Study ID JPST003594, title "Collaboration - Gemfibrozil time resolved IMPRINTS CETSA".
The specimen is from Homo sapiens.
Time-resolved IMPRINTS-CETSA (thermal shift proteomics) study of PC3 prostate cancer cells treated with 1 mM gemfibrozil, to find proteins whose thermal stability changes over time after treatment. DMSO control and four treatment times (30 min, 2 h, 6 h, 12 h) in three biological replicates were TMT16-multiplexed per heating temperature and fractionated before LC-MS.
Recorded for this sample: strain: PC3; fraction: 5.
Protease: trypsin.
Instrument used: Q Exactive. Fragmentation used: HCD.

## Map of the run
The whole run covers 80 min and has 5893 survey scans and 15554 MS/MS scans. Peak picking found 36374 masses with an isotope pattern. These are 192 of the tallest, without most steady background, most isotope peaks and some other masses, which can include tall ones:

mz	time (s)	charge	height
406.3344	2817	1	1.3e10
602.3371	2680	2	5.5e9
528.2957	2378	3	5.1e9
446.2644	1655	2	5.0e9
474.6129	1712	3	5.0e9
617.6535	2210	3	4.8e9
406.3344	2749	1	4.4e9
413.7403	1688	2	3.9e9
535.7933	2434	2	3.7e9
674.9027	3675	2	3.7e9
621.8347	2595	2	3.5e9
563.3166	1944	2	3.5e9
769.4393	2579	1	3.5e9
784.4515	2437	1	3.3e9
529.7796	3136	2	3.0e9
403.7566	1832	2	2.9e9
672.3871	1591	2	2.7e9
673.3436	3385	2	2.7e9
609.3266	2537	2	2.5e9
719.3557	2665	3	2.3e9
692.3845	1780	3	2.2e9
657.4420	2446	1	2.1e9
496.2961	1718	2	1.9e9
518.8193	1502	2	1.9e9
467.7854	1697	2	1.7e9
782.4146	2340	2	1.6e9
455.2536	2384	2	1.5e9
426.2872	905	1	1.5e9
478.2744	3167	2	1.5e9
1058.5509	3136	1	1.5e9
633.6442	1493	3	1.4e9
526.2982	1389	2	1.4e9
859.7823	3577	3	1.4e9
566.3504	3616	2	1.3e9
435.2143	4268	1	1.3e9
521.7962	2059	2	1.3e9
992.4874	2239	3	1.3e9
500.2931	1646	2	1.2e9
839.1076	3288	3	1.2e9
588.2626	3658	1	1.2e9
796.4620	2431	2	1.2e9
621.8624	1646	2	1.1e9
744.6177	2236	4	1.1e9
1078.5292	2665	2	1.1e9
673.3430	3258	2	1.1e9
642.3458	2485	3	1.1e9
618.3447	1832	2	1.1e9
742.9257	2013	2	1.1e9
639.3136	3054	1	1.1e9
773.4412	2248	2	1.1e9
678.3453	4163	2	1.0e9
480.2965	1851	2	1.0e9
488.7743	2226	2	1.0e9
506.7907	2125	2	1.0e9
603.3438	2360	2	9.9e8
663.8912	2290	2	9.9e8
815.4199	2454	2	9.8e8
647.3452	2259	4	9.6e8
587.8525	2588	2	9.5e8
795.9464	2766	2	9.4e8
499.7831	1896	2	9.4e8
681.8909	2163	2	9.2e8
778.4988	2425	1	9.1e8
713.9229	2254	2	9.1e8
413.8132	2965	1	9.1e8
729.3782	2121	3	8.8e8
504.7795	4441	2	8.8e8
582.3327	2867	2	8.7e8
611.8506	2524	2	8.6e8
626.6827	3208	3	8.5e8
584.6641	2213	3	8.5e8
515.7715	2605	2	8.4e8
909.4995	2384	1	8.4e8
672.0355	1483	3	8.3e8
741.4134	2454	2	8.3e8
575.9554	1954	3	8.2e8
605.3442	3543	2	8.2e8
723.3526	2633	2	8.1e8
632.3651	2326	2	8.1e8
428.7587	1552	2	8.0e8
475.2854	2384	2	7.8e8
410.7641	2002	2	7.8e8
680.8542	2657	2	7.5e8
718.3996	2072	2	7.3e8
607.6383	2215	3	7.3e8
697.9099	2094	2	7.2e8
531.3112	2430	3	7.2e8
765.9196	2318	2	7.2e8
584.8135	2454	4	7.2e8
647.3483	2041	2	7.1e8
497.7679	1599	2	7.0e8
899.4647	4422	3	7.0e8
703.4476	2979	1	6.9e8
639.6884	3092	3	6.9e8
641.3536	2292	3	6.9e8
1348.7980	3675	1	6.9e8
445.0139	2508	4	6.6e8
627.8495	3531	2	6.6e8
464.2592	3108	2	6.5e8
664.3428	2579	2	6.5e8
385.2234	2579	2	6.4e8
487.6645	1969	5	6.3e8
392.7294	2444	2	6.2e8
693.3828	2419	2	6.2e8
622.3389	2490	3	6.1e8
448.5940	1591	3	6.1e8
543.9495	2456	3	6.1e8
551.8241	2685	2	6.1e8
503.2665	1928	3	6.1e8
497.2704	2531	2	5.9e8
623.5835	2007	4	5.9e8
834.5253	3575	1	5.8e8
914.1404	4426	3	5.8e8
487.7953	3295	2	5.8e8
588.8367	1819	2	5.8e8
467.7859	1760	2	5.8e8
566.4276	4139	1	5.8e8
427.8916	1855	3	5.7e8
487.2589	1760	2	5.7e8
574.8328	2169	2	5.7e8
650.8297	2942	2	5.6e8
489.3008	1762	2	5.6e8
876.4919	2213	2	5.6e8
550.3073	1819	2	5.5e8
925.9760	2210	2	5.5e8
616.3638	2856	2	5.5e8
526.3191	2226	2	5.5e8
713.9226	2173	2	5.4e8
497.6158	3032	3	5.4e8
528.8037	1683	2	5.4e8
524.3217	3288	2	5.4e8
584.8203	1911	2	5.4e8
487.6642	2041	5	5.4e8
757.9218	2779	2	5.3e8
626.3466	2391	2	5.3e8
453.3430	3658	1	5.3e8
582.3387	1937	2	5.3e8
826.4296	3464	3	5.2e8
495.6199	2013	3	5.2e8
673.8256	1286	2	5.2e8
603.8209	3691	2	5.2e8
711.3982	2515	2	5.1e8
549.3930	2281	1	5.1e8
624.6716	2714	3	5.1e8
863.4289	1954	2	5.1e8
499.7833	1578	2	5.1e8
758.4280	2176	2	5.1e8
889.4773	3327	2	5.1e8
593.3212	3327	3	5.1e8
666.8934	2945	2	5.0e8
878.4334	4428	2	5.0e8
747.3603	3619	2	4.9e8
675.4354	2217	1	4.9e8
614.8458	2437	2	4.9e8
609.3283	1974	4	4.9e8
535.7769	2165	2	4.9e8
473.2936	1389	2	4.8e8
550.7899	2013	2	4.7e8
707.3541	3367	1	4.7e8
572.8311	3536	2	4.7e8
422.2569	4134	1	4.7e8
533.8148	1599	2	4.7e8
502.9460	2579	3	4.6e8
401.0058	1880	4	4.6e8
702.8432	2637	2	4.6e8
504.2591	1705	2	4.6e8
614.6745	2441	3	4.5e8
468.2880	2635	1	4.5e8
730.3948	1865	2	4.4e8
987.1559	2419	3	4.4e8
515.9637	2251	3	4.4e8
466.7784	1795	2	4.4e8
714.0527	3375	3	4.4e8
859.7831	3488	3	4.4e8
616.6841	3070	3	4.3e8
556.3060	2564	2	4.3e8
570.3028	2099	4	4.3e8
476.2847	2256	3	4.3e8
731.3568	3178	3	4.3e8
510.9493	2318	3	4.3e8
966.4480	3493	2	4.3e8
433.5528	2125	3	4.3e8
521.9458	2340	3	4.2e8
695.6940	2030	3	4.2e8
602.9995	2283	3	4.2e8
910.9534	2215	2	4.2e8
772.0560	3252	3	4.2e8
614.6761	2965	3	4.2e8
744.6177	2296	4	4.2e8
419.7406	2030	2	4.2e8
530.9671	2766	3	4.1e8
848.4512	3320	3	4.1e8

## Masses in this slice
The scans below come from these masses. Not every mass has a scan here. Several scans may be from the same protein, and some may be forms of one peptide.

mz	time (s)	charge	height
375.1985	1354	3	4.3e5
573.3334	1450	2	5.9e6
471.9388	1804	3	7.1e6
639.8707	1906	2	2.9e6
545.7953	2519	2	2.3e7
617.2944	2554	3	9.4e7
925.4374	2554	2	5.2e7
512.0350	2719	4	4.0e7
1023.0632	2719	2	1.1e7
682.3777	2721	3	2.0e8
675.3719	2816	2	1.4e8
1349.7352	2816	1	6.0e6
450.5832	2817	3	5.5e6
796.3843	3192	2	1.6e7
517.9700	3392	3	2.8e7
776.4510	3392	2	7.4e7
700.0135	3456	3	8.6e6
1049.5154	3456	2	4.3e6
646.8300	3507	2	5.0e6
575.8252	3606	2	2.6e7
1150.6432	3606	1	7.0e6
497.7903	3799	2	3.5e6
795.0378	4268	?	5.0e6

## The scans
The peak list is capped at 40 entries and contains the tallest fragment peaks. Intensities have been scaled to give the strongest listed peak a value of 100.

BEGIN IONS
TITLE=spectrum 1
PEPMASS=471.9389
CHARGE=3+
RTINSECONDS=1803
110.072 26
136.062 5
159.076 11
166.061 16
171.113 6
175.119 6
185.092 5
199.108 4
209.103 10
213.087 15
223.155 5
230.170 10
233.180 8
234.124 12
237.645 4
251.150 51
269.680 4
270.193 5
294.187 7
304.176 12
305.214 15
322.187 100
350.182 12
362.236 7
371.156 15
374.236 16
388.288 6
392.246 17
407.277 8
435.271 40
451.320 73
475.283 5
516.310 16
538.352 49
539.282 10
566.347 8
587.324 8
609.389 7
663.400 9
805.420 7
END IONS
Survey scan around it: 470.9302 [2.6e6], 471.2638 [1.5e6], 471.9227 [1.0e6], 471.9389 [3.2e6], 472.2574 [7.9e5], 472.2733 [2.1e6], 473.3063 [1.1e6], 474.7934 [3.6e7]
Match: IHALPTGDASK[+304.2071]
ID confidence: confident, 99%
Close rivals: nothing close
Interpreted peaks: b3 (322.187); y1 (451.320); b2 (251.150); y2 (538.352); b4 (435.271); H immonium (110.072); cleaved tag (305.214); internal-PTGD (371.156); b3-H2O (304.176); internal-TG (159.076); internal-HA (209.103); a4 (407.277); y3 (609.389); b8 (805.420); internal-PT-CO (171.113); a2 (223.155); internal-PT (199.108); y2++ (269.680)

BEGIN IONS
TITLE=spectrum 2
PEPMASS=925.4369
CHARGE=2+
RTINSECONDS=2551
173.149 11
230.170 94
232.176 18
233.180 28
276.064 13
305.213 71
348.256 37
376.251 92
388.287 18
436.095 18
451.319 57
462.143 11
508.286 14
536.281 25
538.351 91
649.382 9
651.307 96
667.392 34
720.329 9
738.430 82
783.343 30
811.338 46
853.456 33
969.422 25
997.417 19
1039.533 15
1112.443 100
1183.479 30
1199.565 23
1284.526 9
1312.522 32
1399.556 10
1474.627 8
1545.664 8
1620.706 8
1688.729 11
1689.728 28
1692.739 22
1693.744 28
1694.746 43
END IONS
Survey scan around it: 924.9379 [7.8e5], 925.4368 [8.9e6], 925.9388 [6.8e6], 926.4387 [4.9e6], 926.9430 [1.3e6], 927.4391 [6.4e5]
Match: [+304.2071]-AC[+57.0215]DC[+57.0215]WDAESK[+304.2071]
ID confidence: confident, 99%
Close rivals: nothing close
Interpreted peaks: b6 (1112.443); b3 (651.307); b1 (376.251); y2 (538.351); y4 (738.430); cleaved tag (305.213); y1 (451.319); b4 (811.338); a1 (348.256); y3 (667.392); y5 (853.456); b8 (1312.522); b7 (1183.479); a4 (783.343); a5 (969.422); b2 (536.281); y7 (1199.565); b5 (997.417); internal-C[+57.0215]DC[+57.0215] (436.095); y6 (1039.533); a2 (508.286); internal-C[+57.0215]D (276.064); internal-DC[+57.0215]W (462.143); b9 (1399.556); a8 (1284.526); y3-H2O (649.382); y9 (1474.627)

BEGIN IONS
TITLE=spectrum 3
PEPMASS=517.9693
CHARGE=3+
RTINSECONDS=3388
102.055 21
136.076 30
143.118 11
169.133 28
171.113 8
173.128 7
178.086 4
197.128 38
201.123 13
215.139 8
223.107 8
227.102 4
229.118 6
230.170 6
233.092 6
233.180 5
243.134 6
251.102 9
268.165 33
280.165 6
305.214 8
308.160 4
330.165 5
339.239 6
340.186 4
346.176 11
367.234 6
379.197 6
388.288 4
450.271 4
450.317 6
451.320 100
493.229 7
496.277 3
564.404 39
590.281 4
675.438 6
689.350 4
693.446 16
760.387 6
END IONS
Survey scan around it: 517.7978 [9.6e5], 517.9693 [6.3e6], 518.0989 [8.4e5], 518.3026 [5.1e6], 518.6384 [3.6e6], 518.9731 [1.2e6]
Match: YSLEPVAVELK[+304.2071]
ID confidence: confident, 99%
Close rivals: nothing close
Interpreted peaks: y1 (451.320); y2 (564.404); internal-PV (197.128); internal-PVA (268.165); Y immonium (136.076); internal-PV-CO (169.133); E immonium (102.055); y3 (693.446); internal-SL (201.123); b3-H2O (346.176); internal-VA-CO (143.118); b2 (251.102); cleaved tag (305.214); internal-LE-CO (215.139); internal-VA (171.113); a2 (223.107); b4 (493.229); internal-SL-CO (173.128); internal-LE (243.134); y3-H2O (675.438); internal-PVAV (367.234); internal-VE (229.118); b7 (760.387); b2-H2O (233.092); internal-SLE (330.165); b5 (590.281); internal-EP (227.102); b6 (689.350); internal-LEP (340.186); internal-PVAVE (496.277)

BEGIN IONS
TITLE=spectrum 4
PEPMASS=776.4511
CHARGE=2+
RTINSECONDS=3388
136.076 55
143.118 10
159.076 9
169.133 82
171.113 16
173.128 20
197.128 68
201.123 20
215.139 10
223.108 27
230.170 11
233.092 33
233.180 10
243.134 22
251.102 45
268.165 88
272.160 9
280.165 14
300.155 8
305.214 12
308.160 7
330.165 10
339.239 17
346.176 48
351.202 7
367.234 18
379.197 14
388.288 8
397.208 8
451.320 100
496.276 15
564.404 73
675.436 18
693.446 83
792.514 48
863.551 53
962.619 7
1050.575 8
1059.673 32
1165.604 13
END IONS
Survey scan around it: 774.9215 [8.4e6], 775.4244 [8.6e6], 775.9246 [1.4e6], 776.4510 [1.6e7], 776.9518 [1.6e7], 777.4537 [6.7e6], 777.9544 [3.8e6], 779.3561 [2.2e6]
The same neutral mass as scan 3, in a different charge state and at about the same time. The peaks in common include that scan's b2, y1, y2 and y3.
Match: YSLEPVAVELK[+304.2071]
ID confidence: confident, 99%
Close rivals: nothing close
Interpreted peaks: y1 (451.320); internal-PVA (268.165); y3 (693.446); internal-PV-CO (169.133); y2 (564.404); internal-PV (197.128); Y immonium (136.076); y5 (863.551); b3-H2O (346.176); y4 (792.514); b2 (251.102); b2-H2O (233.092); y7 (1059.673); a2 (223.108); internal-LE (243.134); internal-SL (201.123); internal-SL-CO (173.128); y3-H2O (675.436); internal-PVAV (367.234); internal-VA (171.113); internal-PVAVE (496.276); cleaved tag (305.214); internal-VA-CO (143.118); internal-SLE (330.165); internal-LE-CO (215.139); internal-AVE (300.155); internal-EPVA (397.208); y6 (962.619)

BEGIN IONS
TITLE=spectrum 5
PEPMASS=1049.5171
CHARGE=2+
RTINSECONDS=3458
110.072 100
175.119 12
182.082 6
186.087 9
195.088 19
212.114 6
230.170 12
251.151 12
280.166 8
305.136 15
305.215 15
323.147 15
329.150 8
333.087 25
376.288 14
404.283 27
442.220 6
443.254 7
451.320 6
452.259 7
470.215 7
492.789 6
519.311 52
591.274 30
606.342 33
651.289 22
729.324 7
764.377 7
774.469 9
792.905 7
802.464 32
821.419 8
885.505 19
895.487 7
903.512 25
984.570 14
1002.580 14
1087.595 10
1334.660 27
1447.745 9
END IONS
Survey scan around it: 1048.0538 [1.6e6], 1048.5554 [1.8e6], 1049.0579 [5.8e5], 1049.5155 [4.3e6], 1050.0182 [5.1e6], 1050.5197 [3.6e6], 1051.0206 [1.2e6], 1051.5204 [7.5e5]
Match: [+304.2071]-VDSPVTVC[+57.0215]GDIHGQFY
ID confidence: confident, 99%
Close rivals: nothing close
Interpreted peaks: H immonium (110.072); b2 (519.311); b3 (606.342); b5 (802.464); b10 (1334.660); b1 (404.283); b6 (903.512); internal-C[+57.0215]GD (333.087); y5 (651.289); internal-HG (195.088); b6-H2O (885.505); cleaved tag (305.215); internal-HGQ (323.147); b7-H2O (984.570); a1 (376.288); b7 (1002.580); internal-IH (251.151); internal-GQ (186.087); b11 (1447.745); a5 (774.469); b13++ (821.419); y2 (329.150); internal-HGQF (470.215); y6 (764.377); b12++ (792.905); y1 (182.082)

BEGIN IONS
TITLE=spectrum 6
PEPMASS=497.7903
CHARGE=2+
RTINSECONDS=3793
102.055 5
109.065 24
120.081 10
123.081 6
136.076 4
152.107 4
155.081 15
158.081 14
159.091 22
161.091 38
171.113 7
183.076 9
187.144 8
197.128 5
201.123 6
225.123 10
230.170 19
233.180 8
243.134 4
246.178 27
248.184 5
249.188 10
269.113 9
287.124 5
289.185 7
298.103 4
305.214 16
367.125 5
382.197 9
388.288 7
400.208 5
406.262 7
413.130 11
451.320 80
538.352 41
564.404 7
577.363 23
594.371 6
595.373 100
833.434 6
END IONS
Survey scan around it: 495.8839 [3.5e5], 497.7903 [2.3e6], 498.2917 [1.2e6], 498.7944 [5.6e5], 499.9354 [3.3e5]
Match: no confident match

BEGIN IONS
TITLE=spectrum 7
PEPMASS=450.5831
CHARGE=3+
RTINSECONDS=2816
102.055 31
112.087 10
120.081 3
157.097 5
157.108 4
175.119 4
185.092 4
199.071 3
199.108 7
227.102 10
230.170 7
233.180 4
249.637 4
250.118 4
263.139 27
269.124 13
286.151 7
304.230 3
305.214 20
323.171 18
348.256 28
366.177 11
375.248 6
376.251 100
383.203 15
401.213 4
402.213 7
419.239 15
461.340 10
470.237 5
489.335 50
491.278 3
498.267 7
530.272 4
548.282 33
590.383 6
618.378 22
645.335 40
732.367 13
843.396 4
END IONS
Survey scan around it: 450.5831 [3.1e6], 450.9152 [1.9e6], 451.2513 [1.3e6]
Match: [+304.2071]-ALESPERPF
ID confidence: confident, 99%
Close rivals: nothing close
Interpreted peaks: b1 (376.251); b2 (489.335); y5 (645.335); y4 (548.282); E immonium (102.055); a1 (348.256); y2 (263.139); b3 (618.378); cleaved tag (305.214); y5++ (323.171); internal-PER (383.203); y3 (419.239); y6 (732.367); a2 (461.340); R-NH3 immonium (112.087); internal-PE (227.102); y3-NH3 (402.213); internal-PE-CO (199.108); internal-ER (286.151); a3 (590.383); internal-SP-CO (157.097); internal-SPER (470.237); internal-SP (185.092); y7-H2O (843.396); y4-H2O (530.272); F immonium (120.081)

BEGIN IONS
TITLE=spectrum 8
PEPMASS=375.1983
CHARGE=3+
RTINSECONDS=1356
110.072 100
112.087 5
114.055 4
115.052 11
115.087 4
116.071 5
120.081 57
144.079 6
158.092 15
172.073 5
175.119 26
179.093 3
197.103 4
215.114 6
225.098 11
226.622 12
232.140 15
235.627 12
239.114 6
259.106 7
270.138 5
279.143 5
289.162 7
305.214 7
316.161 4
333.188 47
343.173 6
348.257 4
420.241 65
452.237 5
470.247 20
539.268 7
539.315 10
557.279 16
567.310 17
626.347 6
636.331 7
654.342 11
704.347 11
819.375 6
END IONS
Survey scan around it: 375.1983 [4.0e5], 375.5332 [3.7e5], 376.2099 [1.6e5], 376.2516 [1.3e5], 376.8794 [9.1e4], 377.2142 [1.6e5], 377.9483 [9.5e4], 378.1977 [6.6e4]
Match: [+304.2071]-DFSHTGR
ID confidence: confident, 99%
Close rivals: nothing close
Interpreted peaks: H immonium (110.072); b1 (420.241); F immonium (120.081); y3 (333.188); y1 (175.119); y4 (470.247); b2 (567.310); y5 (557.279); y2 (232.140); y1-NH3 (158.092); y4++ (235.627); y4-H2O++ (226.622); internal-SH (225.098); b3 (654.342); y6 (704.347); a2 (539.315); cleaved tag (305.214); y5-H2O (539.268); b3-H2O (636.331); y2-NH3 (215.114); a3 (626.347); internal-HT (239.114); y5-H2O++ (270.138); y4-H2O (452.237); R-NH3 immonium (112.087); y5++ (279.143); y3-NH3 (316.161); internal-SH-CO (197.103)

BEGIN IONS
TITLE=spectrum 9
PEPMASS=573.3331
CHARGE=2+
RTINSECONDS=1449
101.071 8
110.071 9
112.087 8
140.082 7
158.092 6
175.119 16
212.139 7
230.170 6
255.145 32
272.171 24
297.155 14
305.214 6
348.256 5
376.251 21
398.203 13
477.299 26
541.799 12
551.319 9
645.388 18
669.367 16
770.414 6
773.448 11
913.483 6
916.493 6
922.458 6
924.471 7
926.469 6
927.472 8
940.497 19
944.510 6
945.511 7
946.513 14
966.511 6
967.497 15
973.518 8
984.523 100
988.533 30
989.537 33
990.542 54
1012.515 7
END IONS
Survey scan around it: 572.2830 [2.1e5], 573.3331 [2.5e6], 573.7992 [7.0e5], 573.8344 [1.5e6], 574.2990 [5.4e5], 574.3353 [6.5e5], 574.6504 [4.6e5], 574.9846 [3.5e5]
Match: [+304.2071]-ATPAQTPR
ID confidence: confident, 99%
Close rivals: nothing close
Interpreted peaks: y2-NH3 (255.145); b2 (477.299); y2 (272.171); b1 (376.251); b4 (645.388); y6 (669.367); y1 (175.119); internal-PAQ (297.155); internal-TPAQ (398.203); b5 (773.448); Q immonium (101.071); R-NH3 immonium (112.087); y1-NH3 (158.092); cleaved tag (305.214); y7 (770.414); a1 (348.256)

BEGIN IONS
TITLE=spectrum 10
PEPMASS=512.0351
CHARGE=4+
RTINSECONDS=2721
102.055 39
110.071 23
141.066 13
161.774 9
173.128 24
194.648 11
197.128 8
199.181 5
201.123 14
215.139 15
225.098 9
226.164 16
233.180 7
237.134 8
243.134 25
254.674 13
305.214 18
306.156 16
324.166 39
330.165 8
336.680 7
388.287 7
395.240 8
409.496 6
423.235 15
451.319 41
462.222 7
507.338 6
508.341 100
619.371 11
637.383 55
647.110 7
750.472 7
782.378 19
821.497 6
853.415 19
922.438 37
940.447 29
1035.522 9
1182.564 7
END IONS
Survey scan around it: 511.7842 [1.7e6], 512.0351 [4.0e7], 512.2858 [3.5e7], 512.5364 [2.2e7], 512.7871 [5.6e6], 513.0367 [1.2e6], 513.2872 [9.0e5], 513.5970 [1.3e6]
Match: VSHVSTGGGASLELLEGK[+304.2071]
ID confidence: confident, 99%
Close rivals: nothing close
Interpreted peaks: y2 (508.341); y3 (637.383); y1 (451.319); b3 (324.166); E immonium (102.055); b11-H2O (922.438); b11 (940.447); internal-LE (243.134); internal-SL-CO (173.128); H immonium (110.071); b10 (853.415); b9 (782.378); cleaved tag (305.214); y1++ (226.164); internal-LE-CO (215.139); b4 (423.235); internal-SL (201.123); y2++ (254.674); y3-H2O (619.371); internal-SH (225.098); b12-H2O (1035.522); internal-SLE (330.165); a4 (395.240); internal-HV (237.134); y4 (750.472); b13 (1182.564)

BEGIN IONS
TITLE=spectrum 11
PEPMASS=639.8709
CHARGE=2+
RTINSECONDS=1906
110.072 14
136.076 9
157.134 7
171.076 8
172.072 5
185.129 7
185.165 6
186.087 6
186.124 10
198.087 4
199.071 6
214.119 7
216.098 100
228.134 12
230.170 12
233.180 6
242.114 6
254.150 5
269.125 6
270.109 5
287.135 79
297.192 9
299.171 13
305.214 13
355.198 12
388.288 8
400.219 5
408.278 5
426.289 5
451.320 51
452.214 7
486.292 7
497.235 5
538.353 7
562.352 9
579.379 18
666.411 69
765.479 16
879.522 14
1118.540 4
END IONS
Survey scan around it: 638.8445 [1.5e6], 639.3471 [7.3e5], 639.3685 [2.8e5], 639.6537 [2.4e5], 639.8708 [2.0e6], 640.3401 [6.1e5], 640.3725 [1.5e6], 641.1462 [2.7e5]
Match: TNALNVSQK[+304.2071]
ID confidence: confident, 99%
Close rivals: nothing close
Interpreted peaks: b2 (216.098); b3 (287.135); y3 (666.411); y1 (451.320); y2 (579.379); y4 (765.479); y5 (879.522); internal-NAL (299.171); cleaved tag (305.214); internal-LN (228.134); internal-NV-CO (186.124); y2-NH3 (562.352); internal-NV (214.119); internal-AL (185.129); internal-AL-CO (157.134); internal-NA (186.087); b3-H2O (269.125); b2-NH3 (199.071); b3-NH3 (270.109); b5-NH3 (497.235); b4 (400.219); b2-H2O (198.087)

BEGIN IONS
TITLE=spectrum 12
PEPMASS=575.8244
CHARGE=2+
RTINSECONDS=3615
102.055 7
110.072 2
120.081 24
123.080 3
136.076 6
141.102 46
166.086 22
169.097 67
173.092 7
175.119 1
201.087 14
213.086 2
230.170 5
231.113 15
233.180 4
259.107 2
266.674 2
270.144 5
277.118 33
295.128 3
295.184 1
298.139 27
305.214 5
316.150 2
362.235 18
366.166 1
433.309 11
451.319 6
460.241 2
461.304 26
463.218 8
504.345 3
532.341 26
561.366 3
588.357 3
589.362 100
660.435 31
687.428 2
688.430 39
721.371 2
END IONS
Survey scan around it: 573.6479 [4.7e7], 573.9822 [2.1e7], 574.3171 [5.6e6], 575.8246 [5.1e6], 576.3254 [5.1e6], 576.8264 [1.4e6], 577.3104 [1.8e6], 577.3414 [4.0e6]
Match: [+304.2071]-GVAGVPAEF
ID confidence: confident, 99%
Close rivals: nothing close
Interpreted peaks: b4 (589.362); internal-PA (169.097); internal-PA-CO (141.102); b5 (688.430); y2-H2O (277.118); a5 (660.435); internal-PAE (298.139); b2 (461.304); b3 (532.341); F immonium (120.081); y1 (166.086); b1 (362.235); internal-AE (201.087); a2 (433.309); y4 (463.218); internal-AE-CO (173.092); E immonium (102.055); cleaved tag (305.214); y2 (295.128); a4 (561.366); a3 (504.345); y3 (366.166)

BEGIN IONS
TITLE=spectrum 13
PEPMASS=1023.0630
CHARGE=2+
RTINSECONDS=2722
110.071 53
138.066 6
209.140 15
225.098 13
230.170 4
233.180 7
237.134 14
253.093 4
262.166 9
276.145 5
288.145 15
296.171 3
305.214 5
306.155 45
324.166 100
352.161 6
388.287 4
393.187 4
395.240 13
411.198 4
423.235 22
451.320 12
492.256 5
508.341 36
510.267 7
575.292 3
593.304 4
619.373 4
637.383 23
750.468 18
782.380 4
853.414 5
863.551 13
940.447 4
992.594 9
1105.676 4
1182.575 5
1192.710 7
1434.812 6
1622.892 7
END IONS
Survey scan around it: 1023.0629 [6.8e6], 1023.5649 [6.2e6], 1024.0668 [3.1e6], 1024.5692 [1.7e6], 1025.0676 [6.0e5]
Same neutral mass as scan 10, at another charge and at about the same time. The peaks in common include scan 10's b9, b10, b11, b13, y1, y2, y3 and y4.
Match: VSHVSTGGGASLELLEGK[+304.2071]
ID confidence: confident, 99%
Close rivals: nothing close
Interpreted peaks: b3 (324.166); H immonium (110.071); b3-H2O (306.155); y2 (508.341); y3 (637.383); b4 (423.235); y4 (750.468); internal-HV-CO (209.140); internal-HV (237.134); y5 (863.551); internal-SH (225.098); a4 (395.240); y1 (451.320); y6 (992.594); y14 (1622.892); y8 (1192.710); b5 (510.267); y12 (1434.812); b5-H2O (492.256); cleaved tag (305.214); b10 (853.414); b13 (1182.575); y7 (1105.676); y3-H2O (619.373); b6-H2O (593.304); b11 (940.447); internal-SHVS (411.198); b9 (782.380); a3 (296.171)

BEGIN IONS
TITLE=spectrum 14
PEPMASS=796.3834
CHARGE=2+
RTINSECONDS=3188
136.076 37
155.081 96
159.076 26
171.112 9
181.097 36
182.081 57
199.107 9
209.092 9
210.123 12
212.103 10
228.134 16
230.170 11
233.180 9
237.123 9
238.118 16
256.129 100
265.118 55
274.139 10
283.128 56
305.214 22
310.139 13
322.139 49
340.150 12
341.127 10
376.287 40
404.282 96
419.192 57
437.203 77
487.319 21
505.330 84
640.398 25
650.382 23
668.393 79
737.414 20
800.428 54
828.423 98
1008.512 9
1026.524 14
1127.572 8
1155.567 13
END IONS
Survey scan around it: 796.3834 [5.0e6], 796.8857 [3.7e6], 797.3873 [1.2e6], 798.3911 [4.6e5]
Match: [+304.2071]-VTYC[+57.0215]PTEPGTY
ID confidence: confident, 99%
Close rivals: nothing close
Interpreted peaks: internal-PGT (256.129); b4 (828.423); b1 (404.282); internal-PG (155.081); b2 (505.330); b3 (668.393); y4 (437.203); y4-H2O (419.192); y1 (182.081); y2 (283.128); y2-H2O (265.118); a4 (800.428); y3-H2O (322.139); a1 (376.287); Y immonium (136.076); internal-PT-H2O (181.097); internal-GT (159.076); a3 (640.398); b3-H2O (650.382); cleaved tag (305.214); b2-H2O (487.319); internal-PGT-H2O (238.118); b6 (1026.524); b7 (1155.567); y3 (340.150); internal-PT (199.107); internal-PT-CO (171.112); b6-H2O (1008.512); a7 (1127.572)

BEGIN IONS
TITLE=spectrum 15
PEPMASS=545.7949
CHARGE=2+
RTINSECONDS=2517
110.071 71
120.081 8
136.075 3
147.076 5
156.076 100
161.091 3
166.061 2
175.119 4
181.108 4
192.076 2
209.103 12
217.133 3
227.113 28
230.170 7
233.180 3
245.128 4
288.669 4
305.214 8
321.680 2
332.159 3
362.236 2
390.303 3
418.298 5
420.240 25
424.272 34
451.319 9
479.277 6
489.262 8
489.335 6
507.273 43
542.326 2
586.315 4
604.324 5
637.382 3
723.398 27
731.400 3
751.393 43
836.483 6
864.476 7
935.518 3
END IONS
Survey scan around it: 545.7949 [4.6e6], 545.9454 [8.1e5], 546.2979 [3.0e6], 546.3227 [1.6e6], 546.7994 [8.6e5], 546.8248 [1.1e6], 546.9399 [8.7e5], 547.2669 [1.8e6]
Match: [+304.2071]-DSPFIAH
ID confidence: confident, 99%
Close rivals: nothing close
Interpreted peaks: y1 (156.076); H immonium (110.071); b2 (507.273); b4 (751.393); y2 (227.113); a4 (723.398); b1 (420.240); y2-H2O (209.103); F immonium (120.081); cleaved tag (305.214); b2-H2O (489.262); b5 (864.476); a5 (836.483); a2 (479.277); b3 (604.324); internal-PF (245.128); b3-H2O (586.315); internal-PF-CO (217.133); internal-SPF (332.159); b6 (935.518)

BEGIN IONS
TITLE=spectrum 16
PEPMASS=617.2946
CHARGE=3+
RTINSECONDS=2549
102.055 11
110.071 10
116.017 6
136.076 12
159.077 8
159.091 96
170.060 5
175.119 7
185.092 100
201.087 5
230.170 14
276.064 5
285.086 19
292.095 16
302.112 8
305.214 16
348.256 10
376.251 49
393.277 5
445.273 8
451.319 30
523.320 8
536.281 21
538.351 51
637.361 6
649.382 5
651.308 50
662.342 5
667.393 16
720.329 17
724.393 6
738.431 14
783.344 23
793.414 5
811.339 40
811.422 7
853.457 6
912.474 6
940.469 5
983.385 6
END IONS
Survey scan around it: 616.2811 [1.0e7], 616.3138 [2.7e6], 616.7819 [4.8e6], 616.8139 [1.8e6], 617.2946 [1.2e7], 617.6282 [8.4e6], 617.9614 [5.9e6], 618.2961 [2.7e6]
The same neutral mass as scan 2, in a different charge state and at about the same time. The peaks in common include that scan's b2, b3, b4, y1, y2, y3, y4 and y5.
Match: [+304.2071]-AC[+57.0215]DC[+57.0215]WDAESK[+304.2071]
ID confidence: confident, 99%
Close rivals: nothing close
Interpreted peaks: W immonium (159.091); y2 (538.351); b3 (651.308); b1 (376.251); b4 (811.339); y1 (451.319); a4 (783.344); b2 (536.281); cleaved tag (305.214); y3 (667.393); y4 (738.431); E immonium (102.055); a1 (348.256); internal-WD (302.112); y5 (853.457); internal-AE (201.087); internal-C[+57.0215]D (276.064); y3-H2O (649.382)

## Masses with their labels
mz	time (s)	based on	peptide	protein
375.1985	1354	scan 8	[+304.2071]-DFSHTGR	MCM4
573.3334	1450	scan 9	[+304.2071]-ATPAQTPR	MCM4
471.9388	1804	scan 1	IHALPTGDASK[+304.2071]	FLNC
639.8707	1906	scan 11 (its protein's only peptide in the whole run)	TNALNVSQK[+304.2071]	BABAM1 (rests on one peptide)
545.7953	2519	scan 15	[+304.2071]-DSPFIAH	FLNC
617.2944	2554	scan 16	[+304.2071]-AC[+57.0215]DC[+57.0215]WDAESK[+304.2071]	GARS1
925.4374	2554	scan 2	[+304.2071]-AC[+57.0215]DC[+57.0215]WDAESK[+304.2071]	GARS1
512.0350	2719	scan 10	VSHVSTGGGASLELLEGK[+304.2071]	PGK1 (or a close relative)
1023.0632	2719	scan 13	VSHVSTGGGASLELLEGK[+304.2071]	PGK1 (or a close relative)
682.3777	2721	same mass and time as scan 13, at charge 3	VSHVSTGGGASLELLEGK[+304.2071]	PGK1 (or a close relative)
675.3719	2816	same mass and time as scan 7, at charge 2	[+304.2071]-ALESPERPF	PGK1
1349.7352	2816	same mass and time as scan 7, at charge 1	[+304.2071]-ALESPERPF	PGK1
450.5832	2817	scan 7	[+304.2071]-ALESPERPF	PGK1
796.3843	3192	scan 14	[+304.2071]-VTYC[+57.0215]PTEPGTY	FLNC
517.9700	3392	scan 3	YSLEPVAVELK[+304.2071]	PGK1
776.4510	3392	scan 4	YSLEPVAVELK[+304.2071]	PGK1
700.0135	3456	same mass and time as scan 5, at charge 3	[+304.2071]-VDSPVTVC[+57.0215]GDIHGQFY	PPP4C
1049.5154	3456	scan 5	[+304.2071]-VDSPVTVC[+57.0215]GDIHGQFY	PPP4C
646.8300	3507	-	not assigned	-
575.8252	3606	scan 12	[+304.2071]-GVAGVPAEF	FLNC
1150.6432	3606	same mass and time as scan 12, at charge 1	[+304.2071]-GVAGVPAEF	FLNC
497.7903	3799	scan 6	not assigned	-
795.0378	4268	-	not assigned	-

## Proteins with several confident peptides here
- Scans 1, 12, 14 and 15: 4 peptides of Filamin-C (FLNC, Q14315). These scans cover residues 651-657, 1628-1638, 2098-2108 and 2327-2335 of its 2725 residues.
- Scans 3, 4, 7, 10 and 13: 3 peptides of Phosphoglycerate kinase 1 (PGK1, P00558). These scans cover residues 76-86, 200-208 and 389-406 of its 417 residues. 1 of the peptides could also come from a close relative.
- Scans 8 and 9: 2 peptides of DNA replication licensing factor MCM4 (MCM4, P33991). These scans cover residues 18-25 and 491-497 of its 863 residues.